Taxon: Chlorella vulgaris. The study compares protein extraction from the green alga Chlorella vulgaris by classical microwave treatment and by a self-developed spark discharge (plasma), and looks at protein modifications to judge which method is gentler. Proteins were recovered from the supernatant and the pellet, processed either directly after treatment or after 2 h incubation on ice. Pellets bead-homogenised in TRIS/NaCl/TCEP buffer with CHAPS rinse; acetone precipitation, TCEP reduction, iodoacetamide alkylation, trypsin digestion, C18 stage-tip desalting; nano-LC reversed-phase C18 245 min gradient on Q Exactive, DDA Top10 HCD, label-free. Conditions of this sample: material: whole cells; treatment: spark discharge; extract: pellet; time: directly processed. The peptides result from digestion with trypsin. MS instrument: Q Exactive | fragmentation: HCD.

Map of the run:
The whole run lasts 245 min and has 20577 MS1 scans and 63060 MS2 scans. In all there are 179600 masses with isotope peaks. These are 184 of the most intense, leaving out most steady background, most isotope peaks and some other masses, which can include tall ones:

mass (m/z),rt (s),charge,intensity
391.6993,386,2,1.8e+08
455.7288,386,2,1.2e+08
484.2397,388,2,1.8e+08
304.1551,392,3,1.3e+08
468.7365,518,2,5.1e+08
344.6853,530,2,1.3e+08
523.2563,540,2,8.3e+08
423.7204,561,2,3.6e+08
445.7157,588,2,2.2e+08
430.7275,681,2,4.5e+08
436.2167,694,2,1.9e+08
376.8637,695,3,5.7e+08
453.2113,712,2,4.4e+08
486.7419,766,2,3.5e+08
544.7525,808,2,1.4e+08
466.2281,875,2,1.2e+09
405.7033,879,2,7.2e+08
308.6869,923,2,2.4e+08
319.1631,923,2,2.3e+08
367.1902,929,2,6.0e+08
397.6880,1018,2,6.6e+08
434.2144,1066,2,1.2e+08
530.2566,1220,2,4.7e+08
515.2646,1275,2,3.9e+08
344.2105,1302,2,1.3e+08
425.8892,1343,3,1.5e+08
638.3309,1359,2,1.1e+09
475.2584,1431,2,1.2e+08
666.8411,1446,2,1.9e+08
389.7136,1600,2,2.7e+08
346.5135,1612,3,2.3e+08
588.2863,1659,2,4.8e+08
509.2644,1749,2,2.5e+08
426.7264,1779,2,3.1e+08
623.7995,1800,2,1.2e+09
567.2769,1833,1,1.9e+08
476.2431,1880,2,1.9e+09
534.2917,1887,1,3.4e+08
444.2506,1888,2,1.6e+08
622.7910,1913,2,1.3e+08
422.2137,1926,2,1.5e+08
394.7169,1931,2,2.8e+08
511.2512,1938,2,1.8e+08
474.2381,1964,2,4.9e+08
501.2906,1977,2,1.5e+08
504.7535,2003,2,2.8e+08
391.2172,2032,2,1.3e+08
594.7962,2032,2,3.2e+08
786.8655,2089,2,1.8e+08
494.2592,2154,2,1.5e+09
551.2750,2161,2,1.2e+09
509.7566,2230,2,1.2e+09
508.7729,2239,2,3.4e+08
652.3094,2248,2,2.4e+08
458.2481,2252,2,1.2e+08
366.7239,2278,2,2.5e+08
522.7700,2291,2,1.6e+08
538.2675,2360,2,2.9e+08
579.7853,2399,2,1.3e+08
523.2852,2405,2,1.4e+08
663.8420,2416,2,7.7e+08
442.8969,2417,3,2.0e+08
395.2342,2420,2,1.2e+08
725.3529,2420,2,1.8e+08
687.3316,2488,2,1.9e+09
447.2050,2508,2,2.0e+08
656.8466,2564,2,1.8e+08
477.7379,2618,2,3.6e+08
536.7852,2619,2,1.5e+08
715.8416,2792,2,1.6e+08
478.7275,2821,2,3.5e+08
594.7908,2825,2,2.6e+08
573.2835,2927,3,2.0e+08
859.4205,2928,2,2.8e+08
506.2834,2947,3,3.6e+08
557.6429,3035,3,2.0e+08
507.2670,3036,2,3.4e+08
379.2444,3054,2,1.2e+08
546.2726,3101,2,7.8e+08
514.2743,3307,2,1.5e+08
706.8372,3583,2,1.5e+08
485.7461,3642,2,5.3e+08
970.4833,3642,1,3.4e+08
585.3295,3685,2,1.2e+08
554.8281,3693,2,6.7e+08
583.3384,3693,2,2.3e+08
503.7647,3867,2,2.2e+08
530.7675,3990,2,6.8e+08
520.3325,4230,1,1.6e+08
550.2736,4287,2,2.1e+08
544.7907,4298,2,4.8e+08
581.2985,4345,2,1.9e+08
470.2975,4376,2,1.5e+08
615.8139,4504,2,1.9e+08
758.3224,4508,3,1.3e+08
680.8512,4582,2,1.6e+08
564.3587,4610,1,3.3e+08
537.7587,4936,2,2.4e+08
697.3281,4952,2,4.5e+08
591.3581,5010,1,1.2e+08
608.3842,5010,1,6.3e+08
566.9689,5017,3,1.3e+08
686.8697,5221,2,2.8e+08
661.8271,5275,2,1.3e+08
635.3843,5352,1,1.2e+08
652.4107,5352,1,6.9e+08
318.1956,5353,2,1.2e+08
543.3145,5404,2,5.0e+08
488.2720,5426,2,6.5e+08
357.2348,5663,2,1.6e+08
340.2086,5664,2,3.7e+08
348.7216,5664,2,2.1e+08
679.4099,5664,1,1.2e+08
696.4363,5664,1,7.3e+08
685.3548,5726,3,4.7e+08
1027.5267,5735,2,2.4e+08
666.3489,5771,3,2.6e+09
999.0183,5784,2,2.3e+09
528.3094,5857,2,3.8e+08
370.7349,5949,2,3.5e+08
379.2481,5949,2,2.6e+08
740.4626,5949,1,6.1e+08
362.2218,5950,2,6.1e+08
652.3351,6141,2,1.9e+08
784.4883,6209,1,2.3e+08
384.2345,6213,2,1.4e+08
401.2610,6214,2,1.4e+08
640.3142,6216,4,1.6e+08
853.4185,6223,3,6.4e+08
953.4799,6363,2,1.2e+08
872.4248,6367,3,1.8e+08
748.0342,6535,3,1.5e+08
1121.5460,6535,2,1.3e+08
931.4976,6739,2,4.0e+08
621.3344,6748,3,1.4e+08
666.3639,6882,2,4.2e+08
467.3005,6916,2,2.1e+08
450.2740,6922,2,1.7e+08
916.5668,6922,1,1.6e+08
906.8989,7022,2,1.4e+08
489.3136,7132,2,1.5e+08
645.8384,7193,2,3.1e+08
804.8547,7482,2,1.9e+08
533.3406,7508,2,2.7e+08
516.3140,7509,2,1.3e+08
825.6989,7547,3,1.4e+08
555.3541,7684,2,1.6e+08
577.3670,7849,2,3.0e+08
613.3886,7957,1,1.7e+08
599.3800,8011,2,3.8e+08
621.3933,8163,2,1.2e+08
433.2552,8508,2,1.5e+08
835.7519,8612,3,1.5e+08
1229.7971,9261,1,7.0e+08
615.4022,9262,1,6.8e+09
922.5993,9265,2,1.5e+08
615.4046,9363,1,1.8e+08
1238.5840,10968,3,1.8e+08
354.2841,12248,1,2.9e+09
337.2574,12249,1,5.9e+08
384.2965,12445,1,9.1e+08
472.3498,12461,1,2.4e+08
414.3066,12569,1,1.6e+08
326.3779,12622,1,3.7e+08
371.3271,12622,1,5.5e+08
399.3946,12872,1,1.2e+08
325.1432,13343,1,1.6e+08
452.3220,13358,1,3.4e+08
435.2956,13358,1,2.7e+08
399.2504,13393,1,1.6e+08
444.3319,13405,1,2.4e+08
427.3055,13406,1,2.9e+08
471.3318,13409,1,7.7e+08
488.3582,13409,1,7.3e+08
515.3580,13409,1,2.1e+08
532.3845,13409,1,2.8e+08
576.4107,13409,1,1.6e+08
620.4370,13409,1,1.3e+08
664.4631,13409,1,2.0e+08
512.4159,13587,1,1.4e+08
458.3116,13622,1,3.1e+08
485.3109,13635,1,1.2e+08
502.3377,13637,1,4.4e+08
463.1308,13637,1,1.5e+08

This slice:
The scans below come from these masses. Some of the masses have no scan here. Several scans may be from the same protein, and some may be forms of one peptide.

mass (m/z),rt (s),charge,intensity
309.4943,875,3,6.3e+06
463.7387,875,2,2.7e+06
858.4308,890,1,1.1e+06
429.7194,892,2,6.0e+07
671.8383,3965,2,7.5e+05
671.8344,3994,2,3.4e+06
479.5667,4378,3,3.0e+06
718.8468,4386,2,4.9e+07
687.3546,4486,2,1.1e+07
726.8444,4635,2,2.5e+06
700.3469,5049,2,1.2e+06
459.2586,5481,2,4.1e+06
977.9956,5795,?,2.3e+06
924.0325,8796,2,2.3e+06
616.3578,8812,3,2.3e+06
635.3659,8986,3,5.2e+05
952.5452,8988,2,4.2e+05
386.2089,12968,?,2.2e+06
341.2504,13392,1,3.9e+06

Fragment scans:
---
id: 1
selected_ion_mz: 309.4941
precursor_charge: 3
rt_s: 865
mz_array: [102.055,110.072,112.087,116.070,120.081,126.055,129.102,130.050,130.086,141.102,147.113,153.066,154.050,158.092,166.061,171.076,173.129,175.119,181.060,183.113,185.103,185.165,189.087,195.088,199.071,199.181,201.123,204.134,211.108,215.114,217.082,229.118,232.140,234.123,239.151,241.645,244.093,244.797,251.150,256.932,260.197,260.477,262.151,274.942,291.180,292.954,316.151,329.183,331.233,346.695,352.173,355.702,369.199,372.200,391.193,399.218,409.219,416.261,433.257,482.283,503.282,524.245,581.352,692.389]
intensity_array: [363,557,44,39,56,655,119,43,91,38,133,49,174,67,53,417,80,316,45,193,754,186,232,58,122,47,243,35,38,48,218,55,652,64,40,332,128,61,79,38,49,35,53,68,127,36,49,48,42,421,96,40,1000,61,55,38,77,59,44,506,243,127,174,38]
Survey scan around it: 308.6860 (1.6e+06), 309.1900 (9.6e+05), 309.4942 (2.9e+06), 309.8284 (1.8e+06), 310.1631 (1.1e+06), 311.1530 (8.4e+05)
Peptide call: ESEVIHGR (almost certain)
From: Chlorophyll a-b binding protein, chloroplastic (D9Q98_000472, A0A9D4TZ41)
What each peak is:
y3 369.20
y3 2+ 185.10
y2 232.14
H immonium 110.07
y4 482.28
y6-H2O 2+ 346.70
a1 102.06
y4 2+ 241.65
y1 175.12
EV-CO internal 201.12
a2 189.09
b2 217.08
y5 581.35
y5 2+ 291.18
b2-H2O 199.07
y3-NH3 352.17
IH internal 251.15
y1-NH3 158.09
HG internal 195.09
EV internal 229.12
SEV internal 316.15
y2-NH3 215.11
R-NH3 immonium 112.09
y6 2+ 355.70
y7 2+ 399.22
y6-H2O 692.39
EV-H2O internal 211.11

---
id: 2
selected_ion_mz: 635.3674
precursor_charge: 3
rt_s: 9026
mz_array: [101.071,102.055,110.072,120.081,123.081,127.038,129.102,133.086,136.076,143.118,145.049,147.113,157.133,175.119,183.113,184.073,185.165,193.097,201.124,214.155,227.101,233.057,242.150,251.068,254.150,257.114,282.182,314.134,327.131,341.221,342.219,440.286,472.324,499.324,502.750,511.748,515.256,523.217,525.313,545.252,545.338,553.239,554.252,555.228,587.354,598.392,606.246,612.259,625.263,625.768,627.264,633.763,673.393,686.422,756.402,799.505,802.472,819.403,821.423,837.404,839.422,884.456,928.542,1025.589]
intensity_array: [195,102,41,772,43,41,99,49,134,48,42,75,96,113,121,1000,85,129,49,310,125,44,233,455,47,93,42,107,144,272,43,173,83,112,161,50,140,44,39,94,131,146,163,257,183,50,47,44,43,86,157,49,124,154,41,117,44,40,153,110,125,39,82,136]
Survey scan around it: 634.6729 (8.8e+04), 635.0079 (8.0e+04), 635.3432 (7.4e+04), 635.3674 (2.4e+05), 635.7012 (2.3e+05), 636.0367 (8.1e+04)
Peptide call: (+57.02)-ALVVLPNDPELVDILAR (more likely than not)
From: AAA+ ATPase domain-containing protein (D9Q98_010527, A0A9D4TQK9), if the peptide is right
What each peak is:
a2 214.16
b3 341.22
b2 242.15
a1 101.07
y5 587.35
b4 440.29
y6 686.42
PND internal 327.13
y9 1025.59
y7 799.51
y1 175.12
E immonium 102.06
y4 472.32
y8 928.54
y3-NH3 342.22

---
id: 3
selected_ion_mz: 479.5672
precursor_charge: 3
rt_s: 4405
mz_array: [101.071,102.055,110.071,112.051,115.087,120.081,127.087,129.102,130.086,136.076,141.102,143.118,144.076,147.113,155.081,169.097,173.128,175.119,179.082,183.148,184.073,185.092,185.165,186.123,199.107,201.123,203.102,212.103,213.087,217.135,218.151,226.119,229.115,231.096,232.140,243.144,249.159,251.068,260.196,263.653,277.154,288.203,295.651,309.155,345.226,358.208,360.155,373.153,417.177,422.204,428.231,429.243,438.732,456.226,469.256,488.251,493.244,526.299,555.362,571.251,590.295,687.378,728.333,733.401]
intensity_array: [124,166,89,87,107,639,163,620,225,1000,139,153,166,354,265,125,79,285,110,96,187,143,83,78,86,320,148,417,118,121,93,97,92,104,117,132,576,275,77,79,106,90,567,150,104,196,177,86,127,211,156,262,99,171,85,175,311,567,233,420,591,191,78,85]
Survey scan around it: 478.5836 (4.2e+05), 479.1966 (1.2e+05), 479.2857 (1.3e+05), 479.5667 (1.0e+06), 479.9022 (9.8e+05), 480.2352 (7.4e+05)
Peptide call: IYPGGPFDPAGM(+15.99)AK (almost certain)
From: Chlorophyll a-b binding protein, chloroplastic (D9Q98_000472, A0A9D4TZ41)
What each peak is:
Y immonium 136.08
F immonium 120.08
y1-H2O 129.10
y6 590.30
a2 249.16
y6 2+ 295.65
y6-CH4SO 526.30
PGGPFD internal 571.25
PGG internal 212.10
y1 147.11
y2-NH3 201.12
y5 493.24
y5-CH4SO 429.24
y1-NH3 130.09
y4 422.20
y4-CH4SO 358.21
PFD internal 360.16
b5 488.25
PGGPF internal 456.23
PGGP internal 309.16
GPFD internal 417.18
b2 277.15
PAG internal 226.12
y2 218.15
PAGM(+15.99) internal 373.15
y6-CH4SO 2+ 263.65

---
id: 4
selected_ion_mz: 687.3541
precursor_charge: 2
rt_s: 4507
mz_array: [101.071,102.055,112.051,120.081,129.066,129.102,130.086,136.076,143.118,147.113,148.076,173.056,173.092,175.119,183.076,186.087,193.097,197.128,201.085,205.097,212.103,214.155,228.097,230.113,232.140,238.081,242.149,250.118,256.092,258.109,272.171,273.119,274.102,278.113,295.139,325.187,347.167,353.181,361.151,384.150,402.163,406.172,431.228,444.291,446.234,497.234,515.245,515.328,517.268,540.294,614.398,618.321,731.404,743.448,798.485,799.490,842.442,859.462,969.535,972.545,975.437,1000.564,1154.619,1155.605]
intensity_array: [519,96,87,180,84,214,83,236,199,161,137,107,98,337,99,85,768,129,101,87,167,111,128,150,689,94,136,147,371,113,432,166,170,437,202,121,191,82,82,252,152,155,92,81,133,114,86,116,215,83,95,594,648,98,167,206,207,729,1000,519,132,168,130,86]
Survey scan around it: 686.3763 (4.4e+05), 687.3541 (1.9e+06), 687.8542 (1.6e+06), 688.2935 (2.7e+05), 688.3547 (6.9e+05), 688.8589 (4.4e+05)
Peptide call: DGTQLQLTAVDGR (almost certain)
From: AAA+ ATPase domain-containing protein (D9Q98_010527, A0A9D4TQK9)
What each peak is:
y8 859.46
y2 232.14
y7 731.40
y6 618.32
Q immonium 101.07
y9 972.55
b3-H2O 256.09
y1 175.12
b4-H2O 384.15
y5 517.27
y8-NH3 842.44
y3 347.17
b3 274.10
b4 402.16
y4 446.23
b5-H2O 497.23
b2 173.06
b5 515.25

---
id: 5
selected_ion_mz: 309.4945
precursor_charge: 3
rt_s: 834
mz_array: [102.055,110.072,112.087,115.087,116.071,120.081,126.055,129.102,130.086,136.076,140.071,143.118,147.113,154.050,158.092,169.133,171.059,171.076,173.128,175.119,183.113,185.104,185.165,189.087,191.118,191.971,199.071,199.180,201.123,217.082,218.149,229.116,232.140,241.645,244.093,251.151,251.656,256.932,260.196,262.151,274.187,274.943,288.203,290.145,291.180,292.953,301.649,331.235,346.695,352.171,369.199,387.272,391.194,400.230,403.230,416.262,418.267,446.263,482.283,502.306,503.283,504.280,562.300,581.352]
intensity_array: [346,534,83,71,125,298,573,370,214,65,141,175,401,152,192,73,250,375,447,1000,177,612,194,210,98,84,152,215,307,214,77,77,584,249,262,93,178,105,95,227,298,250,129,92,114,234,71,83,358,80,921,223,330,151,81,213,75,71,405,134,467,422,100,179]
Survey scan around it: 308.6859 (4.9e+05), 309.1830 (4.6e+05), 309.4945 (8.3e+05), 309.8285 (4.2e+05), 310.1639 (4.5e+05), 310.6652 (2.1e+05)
Same precursor as scan 1. Shared peaks include scan 1's y1, y2, y3, y3 2+, y4, y4 2+, y5 and y5 2+.
Peptide call: ESEVIHGR (almost certain)
From: Chlorophyll a-b binding protein, chloroplastic (D9Q98_000472, A0A9D4TZ41)
What each peak is:
y1 175.12
y3 369.20
y3 2+ 185.10
y2 232.14
H immonium 110.07
y4 482.28
y6-H2O 2+ 346.70
a1 102.06
y4 2+ 241.65
b2 217.08
a2 189.09
y1-NH3 158.09
y5 581.35
b2-H2O 199.07
y5 2+ 291.18
R-NH3 immonium 112.09
y3-NH3 352.17

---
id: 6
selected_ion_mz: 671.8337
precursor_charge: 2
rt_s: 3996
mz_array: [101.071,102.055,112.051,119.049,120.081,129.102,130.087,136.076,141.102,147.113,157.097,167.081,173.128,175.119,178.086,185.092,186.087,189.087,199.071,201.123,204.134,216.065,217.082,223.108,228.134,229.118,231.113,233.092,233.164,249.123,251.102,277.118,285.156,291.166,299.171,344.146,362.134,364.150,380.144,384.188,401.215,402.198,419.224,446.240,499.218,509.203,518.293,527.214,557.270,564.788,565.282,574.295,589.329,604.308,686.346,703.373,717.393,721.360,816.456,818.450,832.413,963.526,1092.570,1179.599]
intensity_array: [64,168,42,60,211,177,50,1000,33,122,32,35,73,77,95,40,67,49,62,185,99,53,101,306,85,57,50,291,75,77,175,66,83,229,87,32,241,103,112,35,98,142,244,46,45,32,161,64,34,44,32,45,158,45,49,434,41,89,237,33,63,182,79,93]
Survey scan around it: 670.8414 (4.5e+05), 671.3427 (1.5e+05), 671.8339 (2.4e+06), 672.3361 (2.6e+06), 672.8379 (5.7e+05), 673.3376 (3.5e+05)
Peptide call: YSEFINAVQSGK (almost certain)
From: AAA+ ATPase domain-containing protein (D9Q98_010527, A0A9D4TQK9)
What each peak is:
Y immonium 136.08
y7 703.37
a2 223.11
b2-H2O 233.09
y4 419.22
b3-H2O 362.13
y8 816.46
y3 291.17
F immonium 120.08
y9 963.53
y1-H2O 129.10
b2 251.10
E immonium 102.06
y5 518.29
y6 589.33
y4-NH3 402.20
y1 147.11
b3 380.14
SEF internal 364.15
SE internal 217.08
y2 204.13
y4-H2O 401.22
y11 1179.60
INA internal 299.17
IN internal 228.13
NAV internal 285.16
y10 1092.57
EF-CO internal 249.12
NA internal 186.09
EF internal 277.12
Q immonium 101.07
b4 527.21
SE-H2O internal 199.07
y1-NH3 130.09
SE-CO internal 189.09
y7-NH3 686.35
FINA internal 446.24
a4 499.22
b4-H2O 509.20

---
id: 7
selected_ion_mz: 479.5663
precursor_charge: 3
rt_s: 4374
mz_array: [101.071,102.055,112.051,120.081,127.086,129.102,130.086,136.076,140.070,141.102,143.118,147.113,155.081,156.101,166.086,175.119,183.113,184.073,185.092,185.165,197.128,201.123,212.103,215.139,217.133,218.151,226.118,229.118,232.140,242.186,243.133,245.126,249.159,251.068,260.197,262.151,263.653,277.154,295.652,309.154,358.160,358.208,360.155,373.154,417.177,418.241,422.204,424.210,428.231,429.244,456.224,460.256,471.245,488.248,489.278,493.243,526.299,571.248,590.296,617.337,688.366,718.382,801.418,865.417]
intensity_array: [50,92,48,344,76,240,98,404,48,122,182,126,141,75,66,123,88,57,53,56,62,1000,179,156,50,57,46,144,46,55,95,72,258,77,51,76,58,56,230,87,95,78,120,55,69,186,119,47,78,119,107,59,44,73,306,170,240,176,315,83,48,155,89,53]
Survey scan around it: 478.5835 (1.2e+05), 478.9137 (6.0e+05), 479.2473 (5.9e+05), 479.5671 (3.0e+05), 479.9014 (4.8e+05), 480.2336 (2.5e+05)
Same precursor as scan 3. Shared peaks include that scan's b2, b5, y1, y2, y4, y5, y6 and y6 2+.
Peptide call: IYPGGPFDPAGM(+15.99)AK (almost certain)
From: Chlorophyll a-b binding protein, chloroplastic (D9Q98_000472, A0A9D4TZ41)
What each peak is:
y2-NH3 201.12
Y immonium 136.08
F immonium 120.08
y6 590.30
a2 249.16
y1-H2O 129.10
y6-CH4SO 526.30
y6 2+ 295.65
PGG internal 212.10
PGGPFD internal 571.25
y5 493.24
y1 147.11
PFD internal 360.16
y4 422.20
y5-CH4SO 429.24
PGGPF internal 456.22
y1-NH3 130.09
PGGP internal 309.15
y4-CH4SO 358.21
b5 488.25
GPFD internal 417.18
a5 460.26
y6-CH4SO 2+ 263.65
y2 218.15
b2 277.15
PAGM(+15.99) internal 373.15
PAG internal 226.12
Likely co-fragmented peptide: DIELVM(+15.99)TQAGVSR/3 at m/z 478.91, with y1 175.12, b2 229.12, y2 262.15, b3 358.16, y4 418.24, b4 471.25, y5 489.28, y6 617.34, y7 718.38, y8 865.42

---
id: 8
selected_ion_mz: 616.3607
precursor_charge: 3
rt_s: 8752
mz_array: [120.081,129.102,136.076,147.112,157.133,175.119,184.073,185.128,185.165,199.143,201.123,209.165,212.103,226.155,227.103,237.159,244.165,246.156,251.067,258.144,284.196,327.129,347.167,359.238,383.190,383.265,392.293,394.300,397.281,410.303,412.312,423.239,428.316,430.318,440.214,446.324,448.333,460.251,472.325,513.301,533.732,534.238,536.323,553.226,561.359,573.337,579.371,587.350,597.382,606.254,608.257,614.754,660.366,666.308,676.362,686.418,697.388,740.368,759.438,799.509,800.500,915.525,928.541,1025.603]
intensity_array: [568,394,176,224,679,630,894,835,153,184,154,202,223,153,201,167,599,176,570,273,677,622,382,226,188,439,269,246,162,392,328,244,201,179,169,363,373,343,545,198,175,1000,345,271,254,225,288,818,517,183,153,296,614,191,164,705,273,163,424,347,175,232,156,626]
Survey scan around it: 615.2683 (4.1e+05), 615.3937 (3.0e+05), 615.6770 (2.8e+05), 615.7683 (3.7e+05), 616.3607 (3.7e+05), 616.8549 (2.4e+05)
Peptide call: ALVVLPNDPELVDILAR (almost certain)
From: AAA+ ATPase domain-containing protein (D9Q98_010527, A0A9D4TQK9)
What each peak is:
b2 185.13
y5 587.35
y6 686.42
a2 157.13
b3 284.20
y1 175.12
y9 1025.60
PND internal 327.13
y4 472.33
b4 383.27
y7 799.51
PNDPE internal 553.23
y3 359.24
y9 2+ 513.30
PNDPEL internal 666.31
y2 246.16
LPND internal 440.21
y12 2+ 676.36
y8 928.54

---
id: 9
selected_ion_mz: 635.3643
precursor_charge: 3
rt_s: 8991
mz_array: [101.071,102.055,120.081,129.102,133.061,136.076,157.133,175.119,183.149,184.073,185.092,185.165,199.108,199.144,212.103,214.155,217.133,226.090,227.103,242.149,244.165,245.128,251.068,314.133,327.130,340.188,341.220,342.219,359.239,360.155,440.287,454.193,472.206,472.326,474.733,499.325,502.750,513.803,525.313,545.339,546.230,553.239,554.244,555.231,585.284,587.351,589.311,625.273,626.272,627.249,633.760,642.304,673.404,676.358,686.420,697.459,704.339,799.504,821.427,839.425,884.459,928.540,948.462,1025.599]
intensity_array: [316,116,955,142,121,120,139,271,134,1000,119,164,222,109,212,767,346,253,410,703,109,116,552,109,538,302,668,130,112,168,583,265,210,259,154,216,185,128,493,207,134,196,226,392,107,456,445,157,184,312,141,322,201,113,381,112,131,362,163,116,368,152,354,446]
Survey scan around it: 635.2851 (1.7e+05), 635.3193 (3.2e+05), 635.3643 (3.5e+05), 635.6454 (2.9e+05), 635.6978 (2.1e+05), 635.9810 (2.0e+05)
Relative to scan 8, the neutral mass is about 57.01 Da heavier. Shared peaks include that scan's y3, y4, y5, y6, y7, y8, y9 and y12 2+. Moved by the same mass: that scan's b4 to 440.29.
Peptide call: (+57.02)-ALVVLPNDPELVDILAR (more likely than not)
From: AAA+ ATPase domain-containing protein (D9Q98_010527, A0A9D4TQK9), if the peptide is right
What each peak is:
a2 214.16
b2 242.15
b3 341.22
b4 440.29
PND internal 327.13
y5 587.35
y9 1025.60
y6 686.42
y7 799.50
a1 101.07
PEL internal 340.19
y1 175.12
y4 472.33
y8 928.54
y3-NH3 342.22
E immonium 102.06
y12 2+ 676.36
y3 359.24

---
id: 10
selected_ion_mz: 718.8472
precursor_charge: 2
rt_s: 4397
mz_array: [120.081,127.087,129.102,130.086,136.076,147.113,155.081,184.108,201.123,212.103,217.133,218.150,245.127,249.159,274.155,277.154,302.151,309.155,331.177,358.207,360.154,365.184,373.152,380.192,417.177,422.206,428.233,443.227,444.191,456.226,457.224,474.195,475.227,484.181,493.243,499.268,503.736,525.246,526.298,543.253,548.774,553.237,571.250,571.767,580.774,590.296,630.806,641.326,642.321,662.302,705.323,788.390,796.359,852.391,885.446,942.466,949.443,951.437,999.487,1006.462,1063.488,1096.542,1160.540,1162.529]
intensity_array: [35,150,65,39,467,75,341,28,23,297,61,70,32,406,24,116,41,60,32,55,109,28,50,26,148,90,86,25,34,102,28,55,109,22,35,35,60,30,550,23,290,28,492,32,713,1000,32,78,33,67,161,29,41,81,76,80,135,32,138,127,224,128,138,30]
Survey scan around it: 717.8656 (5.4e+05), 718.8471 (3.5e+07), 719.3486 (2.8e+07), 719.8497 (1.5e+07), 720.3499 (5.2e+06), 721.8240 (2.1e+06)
Same neutral mass as scan 3, in a different charge state and at about the same time. Shared peaks include that scan's b2, y1, y2, y4, y5 and y6.
Peptide call: IYPGGPFDPAGM(+15.99)AK (almost certain)
From: Chlorophyll a-b binding protein, chloroplastic (D9Q98_000472, A0A9D4TZ41)
What each peak is:
y6 590.30
y12 2+ 580.77
y6-CH4SO 526.30
PGGPFD internal 571.25
Y immonium 136.08
a2 249.16
PG internal 155.08
PGG internal 212.10
y12-CH4SO 2+ 548.77
y11 1063.49
y7 705.32
PG-CO internal 127.09
GPFD internal 417.18
y12 1160.54
y11-CH4SO 999.49
y9 949.44
y12-CH4SO 1096.54
y10 1006.46
b2 277.15
y9 2+ 475.23
PFD internal 360.15
PGGPF internal 456.23
y4 422.21
y8 852.39
y10-CH4SO 942.47
y7-CH4SO 641.33
y9-CH4SO 885.45
y1 147.11
y2 218.15
y13 2+ 662.30
y1-H2O 129.10
PF-CO internal 217.13
y10 2+ 503.74
PGGP internal 309.16
y4-CH4SO 358.21
PAGM(+15.99) internal 373.15
GPF internal 302.15
y1-NH3 130.09
F immonium 120.08
y5 493.24
PAGM(+15.99)A internal 444.19
y12-H2O 2+ 571.77
PF internal 245.13
y8-CH4SO 788.39
y3 365.18
y9-CH4SO 2+ 443.23
y2-NH3 201.12

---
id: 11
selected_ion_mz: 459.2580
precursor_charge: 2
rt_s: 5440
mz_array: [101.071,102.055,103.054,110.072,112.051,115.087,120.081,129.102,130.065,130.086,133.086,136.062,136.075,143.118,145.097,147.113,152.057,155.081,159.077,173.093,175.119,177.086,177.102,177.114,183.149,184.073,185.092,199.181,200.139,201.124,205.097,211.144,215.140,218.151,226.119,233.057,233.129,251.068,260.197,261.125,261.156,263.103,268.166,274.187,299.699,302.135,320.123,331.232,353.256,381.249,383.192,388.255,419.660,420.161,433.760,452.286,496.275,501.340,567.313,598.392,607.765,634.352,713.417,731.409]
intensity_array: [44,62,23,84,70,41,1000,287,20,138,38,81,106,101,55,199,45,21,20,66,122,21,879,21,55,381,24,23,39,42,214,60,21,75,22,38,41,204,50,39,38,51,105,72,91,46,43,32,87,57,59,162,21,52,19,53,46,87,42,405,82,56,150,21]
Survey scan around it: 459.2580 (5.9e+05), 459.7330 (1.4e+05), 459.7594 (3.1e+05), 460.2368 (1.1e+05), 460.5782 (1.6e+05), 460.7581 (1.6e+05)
Peptide call: GFDPLGLAK (almost certain)
From: Chlorophyll a-b binding protein, chloroplastic (D9Q98_000472, A0A9D4TZ41)
What each peak is:
F immonium 120.08
a2 177.10
y6 598.39
y1-H2O 129.10
b2 205.10
y1 147.11
y4 388.26
y7 713.42
y1-NH3 130.09
PLG internal 268.17
y6 2+ 299.70
y5 501.34
y2 218.15
PL internal 211.14
DPLG internal 383.19
PLGL internal 381.25
PL-CO internal 183.15
PLGLA internal 452.29
FD internal 263.10
b3 320.12
y2-NH3 201.12
y2-H2O 200.14
y3 331.23

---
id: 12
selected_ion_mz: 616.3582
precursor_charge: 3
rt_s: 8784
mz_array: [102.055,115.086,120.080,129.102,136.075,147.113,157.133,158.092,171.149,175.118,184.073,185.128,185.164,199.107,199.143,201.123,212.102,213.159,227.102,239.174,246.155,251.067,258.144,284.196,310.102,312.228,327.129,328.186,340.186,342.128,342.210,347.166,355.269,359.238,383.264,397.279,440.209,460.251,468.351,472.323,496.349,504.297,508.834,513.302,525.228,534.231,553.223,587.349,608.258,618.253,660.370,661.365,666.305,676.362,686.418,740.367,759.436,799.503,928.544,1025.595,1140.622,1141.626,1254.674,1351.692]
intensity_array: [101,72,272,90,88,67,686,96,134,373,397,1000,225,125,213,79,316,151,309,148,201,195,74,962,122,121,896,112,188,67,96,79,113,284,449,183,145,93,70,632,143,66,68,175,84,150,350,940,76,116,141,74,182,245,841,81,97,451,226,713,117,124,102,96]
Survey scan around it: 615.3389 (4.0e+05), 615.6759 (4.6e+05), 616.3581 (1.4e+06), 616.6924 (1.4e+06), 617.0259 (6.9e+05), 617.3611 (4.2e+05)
Same precursor as scan 8. The peaks in common include scan 8's y4, y5, y6, y7, y8, y9, y9 2+ and y12 2+.
Peptide call: ALVVLPNDPELVDILAR (almost certain)
From: AAA+ ATPase domain-containing protein (D9Q98_010527, A0A9D4TQK9)
What each peak is:
b2 185.13
b3 284.20
y5 587.35
PND internal 327.13
y6 686.42
y9 1025.60
a2 157.13
y4 472.32
y7 799.50
b4 383.26
y1 175.12
PNDPE internal 553.22
PN internal 212.10
PE internal 227.10
y3 359.24
y12 2+ 676.36
y8 928.54
LV-CO internal 185.16
VV internal 199.14
y2 246.16
PEL internal 340.19
PNDPEL internal 666.31
y9 2+ 513.30
LV internal 213.16
b5 496.35
VV-CO internal 171.15
PE-CO internal 199.11
y10 isotope 1141.63
LVV internal 312.23
y10 1140.62
a4 355.27
LVD internal 328.19
y11 1254.67
E immonium 102.06
y3-NH3 342.21
y1-NH3 158.09
a5 468.35
DPE internal 342.13
y9-H2O 2+ 504.30

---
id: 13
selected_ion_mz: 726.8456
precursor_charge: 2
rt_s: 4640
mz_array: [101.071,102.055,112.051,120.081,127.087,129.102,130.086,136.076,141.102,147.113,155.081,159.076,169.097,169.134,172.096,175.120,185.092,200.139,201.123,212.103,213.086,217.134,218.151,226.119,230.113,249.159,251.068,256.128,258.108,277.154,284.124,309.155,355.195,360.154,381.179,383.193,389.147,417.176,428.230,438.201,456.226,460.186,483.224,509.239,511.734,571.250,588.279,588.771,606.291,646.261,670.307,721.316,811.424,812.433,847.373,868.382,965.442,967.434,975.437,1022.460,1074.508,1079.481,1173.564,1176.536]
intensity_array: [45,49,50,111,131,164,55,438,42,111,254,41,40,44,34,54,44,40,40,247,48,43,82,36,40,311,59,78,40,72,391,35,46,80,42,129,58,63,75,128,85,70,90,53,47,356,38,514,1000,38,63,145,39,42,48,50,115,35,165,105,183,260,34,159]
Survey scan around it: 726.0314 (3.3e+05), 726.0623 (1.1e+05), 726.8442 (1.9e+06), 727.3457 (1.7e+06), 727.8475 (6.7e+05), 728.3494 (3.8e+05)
Compared with scan 10, this peptide measures about 16.00 Da heavier. The peaks in common include that scan's b2, y1 and y2. Shifted by that mass: scan 10's y3 to 381.18, y4 to 438.20, y5 to 509.24, y6 to 606.29, y7 to 721.32.
Peptide call: IYPGGPFDPAGM(+31.99)AK (highly likely)
From: Chlorophyll a-b binding protein, chloroplastic (D9Q98_000472, A0A9D4TZ41)
What each peak is:
y6 606.29
y12 2+ 588.77
Y immonium 136.08
DPA internal 284.12
PGGPFD internal 571.25
a2 249.16
y11 1079.48
PG internal 155.08
PGG internal 212.10
y1-H2O 129.10
y12 1176.54
y7 721.32
PG-CO internal 127.09
y4 438.20
y9 965.44
F immonium 120.08
y1 147.11
y10 1022.46
y9 2+ 483.22
PGGPF internal 456.23
y2 218.15
PFD internal 360.15
b2 277.15
PAGM(+31.99)A internal 460.19
GPFD internal 417.18
y13 2+ 670.31
PAGM(+31.99) internal 389.15
y1-NH3 130.09
y5 509.24
y8 868.38
DP internal 213.09
y10 2+ 511.73
DP-CO internal 185.09
y3 381.18
PA-CO internal 141.10
y2-H2O 200.14
PA internal 169.10
y2-NH3 201.12
PAG internal 226.12
PGGP internal 309.16

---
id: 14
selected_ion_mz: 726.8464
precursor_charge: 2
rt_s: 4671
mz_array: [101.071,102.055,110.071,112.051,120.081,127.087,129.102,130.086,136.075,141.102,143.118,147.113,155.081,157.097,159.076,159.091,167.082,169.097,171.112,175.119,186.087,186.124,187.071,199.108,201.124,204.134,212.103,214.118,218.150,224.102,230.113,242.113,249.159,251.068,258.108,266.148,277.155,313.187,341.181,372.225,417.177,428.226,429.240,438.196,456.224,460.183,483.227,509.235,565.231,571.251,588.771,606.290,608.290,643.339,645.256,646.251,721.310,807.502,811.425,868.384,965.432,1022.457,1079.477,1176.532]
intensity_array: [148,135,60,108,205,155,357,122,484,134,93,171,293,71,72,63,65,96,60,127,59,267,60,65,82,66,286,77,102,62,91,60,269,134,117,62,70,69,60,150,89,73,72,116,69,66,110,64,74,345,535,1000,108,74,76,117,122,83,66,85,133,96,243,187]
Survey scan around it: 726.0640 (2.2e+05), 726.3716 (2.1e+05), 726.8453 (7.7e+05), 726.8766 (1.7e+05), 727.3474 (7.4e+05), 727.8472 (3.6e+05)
The same precursor as scan 13. Recurring here: that scan's y7, y8, y9, y9 2+, y10, y11, y12 and y12 2+.
Peptide call: IYPGGPFDPAGM(+31.99)AK (highly likely)
From: Chlorophyll a-b binding protein, chloroplastic (D9Q98_000472, A0A9D4TZ41)
What each peak is:
y6 606.29
y12 2+ 588.77
Y immonium 136.08
y1-H2O 129.10
PGGPFD internal 571.25
PG internal 155.08
PGG internal 212.10
a2 249.16
y11 1079.48
F immonium 120.08
y12 1176.53
y1 147.11
PG-CO internal 127.09
PA-CO internal 141.10
y9 965.43
y7 721.31
y1-NH3 130.09
y4 438.20
y9 2+ 483.23
y2 218.15
PA internal 169.10
y10 1022.46
GPFD internal 417.18
y8 868.38
y2-NH3 201.12
b2 277.16
PGGPF internal 456.22
PAGM(+31.99)A internal 460.18
y5 509.24

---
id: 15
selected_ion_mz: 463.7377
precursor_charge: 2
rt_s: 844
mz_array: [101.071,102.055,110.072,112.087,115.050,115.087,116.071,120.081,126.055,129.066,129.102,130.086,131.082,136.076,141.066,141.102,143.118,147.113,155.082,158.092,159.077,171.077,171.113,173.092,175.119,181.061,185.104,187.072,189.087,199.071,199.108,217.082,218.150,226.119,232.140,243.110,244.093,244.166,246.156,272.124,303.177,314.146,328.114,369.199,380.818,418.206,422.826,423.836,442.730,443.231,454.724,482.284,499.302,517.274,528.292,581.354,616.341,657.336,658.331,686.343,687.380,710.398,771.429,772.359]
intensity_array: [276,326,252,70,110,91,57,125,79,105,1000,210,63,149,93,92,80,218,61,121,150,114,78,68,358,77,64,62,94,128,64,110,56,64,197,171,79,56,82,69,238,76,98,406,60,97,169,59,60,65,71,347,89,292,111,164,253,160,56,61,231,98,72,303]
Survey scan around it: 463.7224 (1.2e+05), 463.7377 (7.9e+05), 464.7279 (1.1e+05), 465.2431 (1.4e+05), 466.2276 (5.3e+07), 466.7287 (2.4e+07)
Same neutral mass as scan 1, at another charge and at about the same time. The peaks in common include scan 1's b2, y1, y2, y3, y4 and y5.
Peptide call: ESEVIHGR (almost certain)
From: Chlorophyll a-b binding protein, chloroplastic (D9Q98_000472, A0A9D4TZ41)
What each peak is:
y3 369.20
y1 175.12
y4 482.28
a1 102.06
H immonium 110.07
y2 232.14
y5 581.35
b2-H2O 199.07
y1-NH3 158.09
b2 217.08
y6 710.40
b3-H2O 328.11
a2 189.09
R-NH3 immonium 112.09

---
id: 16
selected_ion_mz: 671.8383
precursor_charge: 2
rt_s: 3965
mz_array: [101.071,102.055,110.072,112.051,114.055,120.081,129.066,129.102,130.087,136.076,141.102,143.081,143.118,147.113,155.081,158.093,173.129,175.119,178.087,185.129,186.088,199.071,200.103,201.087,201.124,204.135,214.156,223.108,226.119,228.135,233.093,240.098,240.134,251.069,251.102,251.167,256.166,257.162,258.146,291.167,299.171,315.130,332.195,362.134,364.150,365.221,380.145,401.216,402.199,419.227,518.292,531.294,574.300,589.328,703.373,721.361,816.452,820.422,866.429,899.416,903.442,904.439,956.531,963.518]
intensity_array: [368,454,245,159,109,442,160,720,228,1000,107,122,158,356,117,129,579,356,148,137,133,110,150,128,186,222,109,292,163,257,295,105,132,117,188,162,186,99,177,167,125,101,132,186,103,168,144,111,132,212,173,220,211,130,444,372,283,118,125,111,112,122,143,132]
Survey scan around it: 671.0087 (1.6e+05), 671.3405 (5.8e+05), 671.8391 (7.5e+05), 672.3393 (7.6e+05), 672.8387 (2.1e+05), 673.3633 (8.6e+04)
Same precursor as scan 6. Shared peaks include scan 6's y2, y3, y4, y5, y6, y7, y8 and y9.
Peptide call: YSEFINAVQSGK (almost certain)
From: AAA+ ATPase domain-containing protein (D9Q98_010527, A0A9D4TQK9)
What each peak is:
Y immonium 136.08
y1-H2O 129.10
E immonium 102.06
y7 703.37
F immonium 120.08
Q immonium 101.07
y1 147.11
b2-H2O 233.09
a2 223.11
y8 816.45
y1-NH3 130.09
y2 204.14
y4 419.23
b2 251.10
b3-H2O 362.13
y5 518.29
y3 291.17
b3 380.15
y4-NH3 402.20
y9 963.52
y6 589.33
INA internal 299.17
y4-H2O 401.22
SEF internal 364.15

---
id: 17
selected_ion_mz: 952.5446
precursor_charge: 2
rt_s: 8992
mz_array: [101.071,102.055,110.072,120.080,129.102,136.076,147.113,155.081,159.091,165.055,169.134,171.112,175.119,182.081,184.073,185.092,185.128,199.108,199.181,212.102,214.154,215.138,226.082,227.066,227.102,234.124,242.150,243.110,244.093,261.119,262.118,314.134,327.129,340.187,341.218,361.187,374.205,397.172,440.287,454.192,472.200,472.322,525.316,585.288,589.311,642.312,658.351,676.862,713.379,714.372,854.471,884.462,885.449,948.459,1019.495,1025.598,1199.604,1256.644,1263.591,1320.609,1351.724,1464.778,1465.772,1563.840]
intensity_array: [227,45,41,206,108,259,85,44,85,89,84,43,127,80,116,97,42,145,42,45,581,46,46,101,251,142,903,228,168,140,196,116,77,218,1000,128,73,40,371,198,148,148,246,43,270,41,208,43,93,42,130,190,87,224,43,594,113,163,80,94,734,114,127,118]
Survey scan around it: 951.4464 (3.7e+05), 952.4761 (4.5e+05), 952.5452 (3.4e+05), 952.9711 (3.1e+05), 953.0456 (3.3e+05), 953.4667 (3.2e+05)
Peptide call: (+57.02)-ALVVLPNDPELVDILAR (about even)
From: AAA+ ATPase domain-containing protein (D9Q98_010527, A0A9D4TQK9), if the peptide is right
What each peak is:
b3 341.22
b2 242.15
y12 1351.72
y9 1025.60
a2 214.15
b4 440.29
PE internal 227.10
a1 101.07
PEL internal 340.19
y4 472.32
PE-CO internal 199.11
y1 175.12
PND internal 327.13
E immonium 102.06
PN internal 212.10
LA internal 185.13

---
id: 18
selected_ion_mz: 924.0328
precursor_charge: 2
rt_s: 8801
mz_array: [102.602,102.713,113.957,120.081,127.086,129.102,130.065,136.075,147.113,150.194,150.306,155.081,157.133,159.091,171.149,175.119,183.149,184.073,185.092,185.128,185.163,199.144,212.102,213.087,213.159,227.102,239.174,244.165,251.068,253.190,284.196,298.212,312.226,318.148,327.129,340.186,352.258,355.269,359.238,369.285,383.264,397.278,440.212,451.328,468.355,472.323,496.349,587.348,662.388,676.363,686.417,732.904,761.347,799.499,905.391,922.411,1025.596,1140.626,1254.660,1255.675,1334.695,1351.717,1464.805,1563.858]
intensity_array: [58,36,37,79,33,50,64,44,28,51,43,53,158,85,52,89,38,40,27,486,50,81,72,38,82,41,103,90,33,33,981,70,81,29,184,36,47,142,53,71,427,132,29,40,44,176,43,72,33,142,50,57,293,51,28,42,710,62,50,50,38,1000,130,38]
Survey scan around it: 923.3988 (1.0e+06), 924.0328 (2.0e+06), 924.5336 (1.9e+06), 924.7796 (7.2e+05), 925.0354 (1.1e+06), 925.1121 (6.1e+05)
The same neutral mass as scan 12, in a different charge state and at about the same time. Shared peaks include that scan's y4, y5, y6, y7, y9, y10, y11 and y12 2+.
Peptide call: ALVVLPNDPELVDILAR (almost certain)
From: AAA+ ATPase domain-containing protein (D9Q98_010527, A0A9D4TQK9)
What each peak is:
y12 1351.72
b3 284.20
y9 1025.60
b2 185.13
b4 383.26
PND internal 327.13
y4 472.32
a2 157.13
y12 2+ 676.36
a4 355.27
y13 1464.81
y1 175.12
LV internal 213.16
LVV internal 312.23
VV internal 199.14
PN internal 212.10
y5 587.35
ILA internal 298.21
y10 1140.63
y13 2+ 732.90
y3 359.24
VV-CO internal 171.15
y7 799.50
LV-CO internal 185.16
y6 686.42
y11 1254.66
a5 468.36
b5 496.35
PE internal 227.10
DP internal 213.09
y14 1563.86
y12-NH3 1334.70
PEL internal 340.19
LPND internal 440.21
DP-CO internal 185.09

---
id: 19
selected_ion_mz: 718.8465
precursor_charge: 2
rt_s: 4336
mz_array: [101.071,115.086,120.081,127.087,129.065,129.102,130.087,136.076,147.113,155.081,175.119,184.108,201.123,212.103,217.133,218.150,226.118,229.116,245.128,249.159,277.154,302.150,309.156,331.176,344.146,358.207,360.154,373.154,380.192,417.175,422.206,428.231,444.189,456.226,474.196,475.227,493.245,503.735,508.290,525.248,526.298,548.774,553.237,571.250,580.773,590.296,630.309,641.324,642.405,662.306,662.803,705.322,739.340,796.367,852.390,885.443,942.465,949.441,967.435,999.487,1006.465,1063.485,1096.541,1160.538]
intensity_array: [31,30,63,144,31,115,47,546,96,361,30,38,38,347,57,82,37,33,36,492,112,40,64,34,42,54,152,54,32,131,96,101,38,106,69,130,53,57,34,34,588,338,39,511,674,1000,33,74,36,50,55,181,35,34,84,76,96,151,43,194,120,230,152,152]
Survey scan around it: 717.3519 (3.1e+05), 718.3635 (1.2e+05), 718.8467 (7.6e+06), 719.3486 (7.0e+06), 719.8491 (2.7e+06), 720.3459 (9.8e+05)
The same neutral mass as scan 3, in a different charge state. Recurring here: that scan's b2, y1, y2, y4, y5 and y6.
Peptide call: IYPGGPFDPAGM(+15.99)AK (almost certain)
From: Chlorophyll a-b binding protein, chloroplastic (D9Q98_000472, A0A9D4TZ41)
What each peak is:
y6 590.30
y12 2+ 580.77
y6-CH4SO 526.30
Y immonium 136.08
PGGPFD internal 571.25
a2 249.16
PG internal 155.08
PGG internal 212.10
y12-CH4SO 2+ 548.77
y11 1063.49
y11-CH4SO 999.49
y7 705.32
y12 1160.54
y12-CH4SO 1096.54
PFD internal 360.15
y9 949.44
PG-CO internal 127.09
GPFD internal 417.18
y9 2+ 475.23
y10 1006.47
y1-H2O 129.10
b2 277.15
PGGPF internal 456.23
y1 147.11
y4 422.21
y10-CH4SO 942.47
y8 852.39
y2 218.15
y9-CH4SO 885.44
y7-CH4SO 641.32
PGGP internal 309.16
F immonium 120.08
y10 2+ 503.74
PF-CO internal 217.13
y13 2+ isotope 662.80
y4-CH4SO 358.21
PAGM(+15.99) internal 373.15
y5 493.25
y13 2+ 662.31
y1-NH3 130.09
GPF internal 302.15
y2-NH3 201.12
PAGM(+15.99)A internal 444.19
PAG internal 226.12
PF internal 245.13
y13-CH4SO 2+ 630.31
AG-CO internal 101.07
AG internal 129.07

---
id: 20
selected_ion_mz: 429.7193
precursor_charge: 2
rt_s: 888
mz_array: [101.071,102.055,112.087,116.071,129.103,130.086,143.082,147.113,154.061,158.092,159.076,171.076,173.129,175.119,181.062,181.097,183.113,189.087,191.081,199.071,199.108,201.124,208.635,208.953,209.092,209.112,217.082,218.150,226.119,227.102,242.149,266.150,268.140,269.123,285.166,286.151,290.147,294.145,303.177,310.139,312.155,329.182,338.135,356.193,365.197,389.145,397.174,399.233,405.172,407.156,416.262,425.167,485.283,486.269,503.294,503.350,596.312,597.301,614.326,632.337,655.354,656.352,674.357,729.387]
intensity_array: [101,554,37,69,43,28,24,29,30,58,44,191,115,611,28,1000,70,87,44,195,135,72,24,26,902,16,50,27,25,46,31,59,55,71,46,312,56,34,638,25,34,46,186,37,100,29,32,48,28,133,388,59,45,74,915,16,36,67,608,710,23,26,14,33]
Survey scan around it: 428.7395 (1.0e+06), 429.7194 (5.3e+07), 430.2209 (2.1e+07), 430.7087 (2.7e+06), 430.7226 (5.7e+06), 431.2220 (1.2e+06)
Peptide call: EPESLQR (almost certain)
From: Chlorophyll a-b binding protein, chloroplastic (D9Q98_000472, A0A9D4TZ41)
What each peak is:
y4 503.29
b2-H2O 209.09
y5 632.34
y2 303.18
y1 175.12
y5-H2O 614.33
a1 102.06
y3 416.26
y2-NH3 286.15
ES-H2O internal 199.07
b3-H2O 338.14
a2 199.11
SL-CO internal 173.13
Q immonium 101.07
y6 2+ 365.20
ES-CO internal 189.09
y4-NH3 486.27
SL internal 201.12
SL-H2O internal 183.11
b4-H2O 425.17
y1-NH3 158.09
ES internal 217.08
y3-NH3 399.23
b2 227.10
SLQ internal 329.18
y2-H2O 285.17
y4-H2O 485.28
R-NH3 immonium 112.09
y6-H2O 2+ 356.19
y6 729.39
LQ internal 242.15

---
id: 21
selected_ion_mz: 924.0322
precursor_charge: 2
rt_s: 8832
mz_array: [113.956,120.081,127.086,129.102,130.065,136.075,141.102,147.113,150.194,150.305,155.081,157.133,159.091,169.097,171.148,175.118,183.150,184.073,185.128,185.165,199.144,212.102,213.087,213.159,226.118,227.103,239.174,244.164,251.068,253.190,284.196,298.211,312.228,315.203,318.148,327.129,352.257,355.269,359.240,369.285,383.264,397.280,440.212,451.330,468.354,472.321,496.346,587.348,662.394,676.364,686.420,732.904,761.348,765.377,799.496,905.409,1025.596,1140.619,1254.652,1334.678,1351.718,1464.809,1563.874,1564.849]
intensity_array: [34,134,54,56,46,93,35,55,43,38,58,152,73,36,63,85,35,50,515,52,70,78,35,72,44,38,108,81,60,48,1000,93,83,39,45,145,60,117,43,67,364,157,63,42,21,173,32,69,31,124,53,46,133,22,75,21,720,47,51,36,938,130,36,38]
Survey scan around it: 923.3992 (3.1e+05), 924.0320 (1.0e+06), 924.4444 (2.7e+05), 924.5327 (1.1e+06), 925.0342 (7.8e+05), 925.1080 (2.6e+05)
Same precursor as scan 18. Recurring here: that scan's y9, y10, y11, y12, y12 2+, y13, y13 2+ and y14.
Peptide call: ALVVLPNDPELVDILAR (almost certain)
From: AAA+ ATPase domain-containing protein (D9Q98_010527, A0A9D4TQK9)
What each peak is:
b3 284.20
y12 1351.72
y9 1025.60
b2 185.13
b4 383.26
y4 472.32
a2 157.13
PND internal 327.13
y13 1464.81
y12 2+ 676.36
a4 355.27
ILA internal 298.21
y1 175.12
LVV internal 312.23
PN internal 212.10
y7 799.50
LV internal 213.16
VV internal 199.14
y5 587.35
LPND internal 440.21
VV-CO internal 171.15
y6 686.42
LV-CO internal 185.17
y11 1254.65
y10 1140.62
y13 2+ 732.90
y3 359.24
PE internal 227.10
y12-NH3 1334.68
y14 1563.87
DP internal 213.09
b5 496.35
a5 468.35

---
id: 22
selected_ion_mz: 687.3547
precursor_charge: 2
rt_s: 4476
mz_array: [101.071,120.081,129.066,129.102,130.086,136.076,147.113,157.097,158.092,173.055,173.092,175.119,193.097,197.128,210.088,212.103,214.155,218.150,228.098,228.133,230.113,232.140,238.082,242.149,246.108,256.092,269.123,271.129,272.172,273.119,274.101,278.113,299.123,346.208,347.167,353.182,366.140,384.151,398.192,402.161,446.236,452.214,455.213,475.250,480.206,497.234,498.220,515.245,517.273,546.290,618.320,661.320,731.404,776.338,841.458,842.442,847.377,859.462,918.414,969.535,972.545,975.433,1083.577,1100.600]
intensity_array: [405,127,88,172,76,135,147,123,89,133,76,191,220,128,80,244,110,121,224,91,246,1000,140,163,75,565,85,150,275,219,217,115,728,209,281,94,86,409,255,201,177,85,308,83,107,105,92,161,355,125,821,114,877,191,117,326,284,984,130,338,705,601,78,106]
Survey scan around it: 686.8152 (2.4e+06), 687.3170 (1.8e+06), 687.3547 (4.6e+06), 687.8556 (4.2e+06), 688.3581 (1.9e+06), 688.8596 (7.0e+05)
Same precursor as scan 4. Recurring here: scan 4's y2, y3, y4, y5, y6, y7, y8 and y9.
Peptide call: DGTQLQLTAVDGR (almost certain)
From: AAA+ ATPase domain-containing protein (D9Q98_010527, A0A9D4TQK9)
What each peak is:
y2 232.14
y8 859.46
y7 731.40
y6 618.32
y9 972.55
b3-H2O 256.09
b4-H2O 384.15
Q immonium 101.07
y5 517.27
y8-NH3 842.44
y3 347.17
TQ internal 230.11
TQ-H2O internal 212.10
b3 274.10
b4 402.16
y1 175.12
y4 446.24
QL internal 242.15
b5 515.25
b2 173.06
y8-H2O 841.46
QL-CO internal 214.16
y10 1100.60
b5-H2O 497.23
b5-NH3 498.22
y1-NH3 158.09
y10-NH3 1083.58
TA internal 173.09
a3 246.11

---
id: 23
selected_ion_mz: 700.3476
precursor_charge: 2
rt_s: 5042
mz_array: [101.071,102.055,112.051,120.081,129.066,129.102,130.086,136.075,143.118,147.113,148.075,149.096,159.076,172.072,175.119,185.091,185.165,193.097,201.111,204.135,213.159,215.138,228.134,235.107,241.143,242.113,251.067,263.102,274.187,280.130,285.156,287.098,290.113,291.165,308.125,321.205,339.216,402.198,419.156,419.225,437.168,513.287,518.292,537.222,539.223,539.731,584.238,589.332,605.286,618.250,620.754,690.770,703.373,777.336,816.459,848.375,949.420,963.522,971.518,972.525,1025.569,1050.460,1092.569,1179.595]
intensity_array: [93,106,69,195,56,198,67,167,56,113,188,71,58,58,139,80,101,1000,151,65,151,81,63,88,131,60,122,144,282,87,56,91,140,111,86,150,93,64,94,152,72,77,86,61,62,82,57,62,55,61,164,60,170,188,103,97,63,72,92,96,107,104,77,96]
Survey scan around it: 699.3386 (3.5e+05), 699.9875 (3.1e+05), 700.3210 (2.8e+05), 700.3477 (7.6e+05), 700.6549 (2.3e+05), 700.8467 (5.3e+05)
Relative to scan 16, this peptide measures about 57.02 Da heavier. Shared peaks include scan 16's y2, y3, y4, y5, y6, y7, y8 and y9. Moved by the same mass: scan 16's b2 to 308.13, b3 to 437.17.
Peptide call: (+57.02)-YSEFINAVQSGK (highly likely)
From: AAA+ ATPase domain-containing protein (D9Q98_010527, A0A9D4TQK9)
What each peak is:
a1 193.10
y1-H2O 129.10
F immonium 120.08
y7 703.37
Y immonium 136.08
y4 419.23
b2-H2O 290.11
y1 147.11
y3 291.17
E immonium 102.06
y8 816.46
y11 1179.60
b3-H2O 419.16
Q immonium 101.07
a2 280.13
b2 308.13
y5 518.29
y10 1092.57
b3 437.17
y9 963.52
y1-NH3 130.09
y2 204.14
y4-NH3 402.20
IN internal 228.13
y6 589.33
b4 584.24
NAV internal 285.16

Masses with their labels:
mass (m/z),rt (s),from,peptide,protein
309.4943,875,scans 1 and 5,ESEVIHGR,"Chlorophyll a-b binding protein, chloroplastic (A0A9D4TZ41)"
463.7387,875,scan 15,ESEVIHGR,"Chlorophyll a-b binding protein, chloroplastic (A0A9D4TZ41)"
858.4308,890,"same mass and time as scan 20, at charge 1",EPESLQR,"Chlorophyll a-b binding protein, chloroplastic (A0A9D4TZ41)"
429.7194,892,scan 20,EPESLQR,"Chlorophyll a-b binding protein, chloroplastic (A0A9D4TZ41)"
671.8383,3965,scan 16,YSEFINAVQSGK,AAA+ ATPase domain-containing protein (A0A9D4TQK9)
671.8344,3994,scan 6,YSEFINAVQSGK,AAA+ ATPase domain-containing protein (A0A9D4TQK9)
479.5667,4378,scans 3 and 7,IYPGGPFDPAGM(+15.99)AK,"Chlorophyll a-b binding protein, chloroplastic (A0A9D4TZ41)"
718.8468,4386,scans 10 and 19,IYPGGPFDPAGM(+15.99)AK,"Chlorophyll a-b binding protein, chloroplastic (A0A9D4TZ41)"
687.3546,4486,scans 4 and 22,DGTQLQLTAVDGR,AAA+ ATPase domain-containing protein (A0A9D4TQK9)
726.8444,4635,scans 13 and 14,IYPGGPFDPAGM(+31.99)AK,"Chlorophyll a-b binding protein, chloroplastic (A0A9D4TZ41)"
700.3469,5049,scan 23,(+57.02)-YSEFINAVQSGK,AAA+ ATPase domain-containing protein (A0A9D4TQK9)
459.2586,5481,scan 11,GFDPLGLAK,"Chlorophyll a-b binding protein, chloroplastic (A0A9D4TZ41)"
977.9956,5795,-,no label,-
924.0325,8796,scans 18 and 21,ALVVLPNDPELVDILAR,AAA+ ATPase domain-containing protein (A0A9D4TQK9)
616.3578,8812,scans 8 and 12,ALVVLPNDPELVDILAR,AAA+ ATPase domain-containing protein (A0A9D4TQK9)
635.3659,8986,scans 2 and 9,(+57.02)-ALVVLPNDPELVDILAR (uncertain),"AAA+ ATPase domain-containing protein (A0A9D4TQK9), if the peptide is right"
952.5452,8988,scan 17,(+57.02)-ALVVLPNDPELVDILAR (only a guess),"AAA+ ATPase domain-containing protein (A0A9D4TQK9), if the peptide is right"
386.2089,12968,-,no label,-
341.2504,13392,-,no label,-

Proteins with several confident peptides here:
- Scans 1, 3, 5, 7, 10, 11, 13, 14, 15, 19 and 20: 4 peptides of Chlorophyll a-b binding protein, chloroplastic (D9Q98_000472, A0A9D4TZ41). These scans cover residues 49-64, 67-74 and 145-158 of its 219 residues.
- Scans 4, 6, 8, 12, 16, 18, 21, 22 and 23: 3 peptides of AAA+ ATPase domain-containing protein (D9Q98_010527, A0A9D4TQK9). These scans cover residues 111-122, 131-143 and 145-161 of its 708 residues. Scans 2, 9 and 17 may belong here too.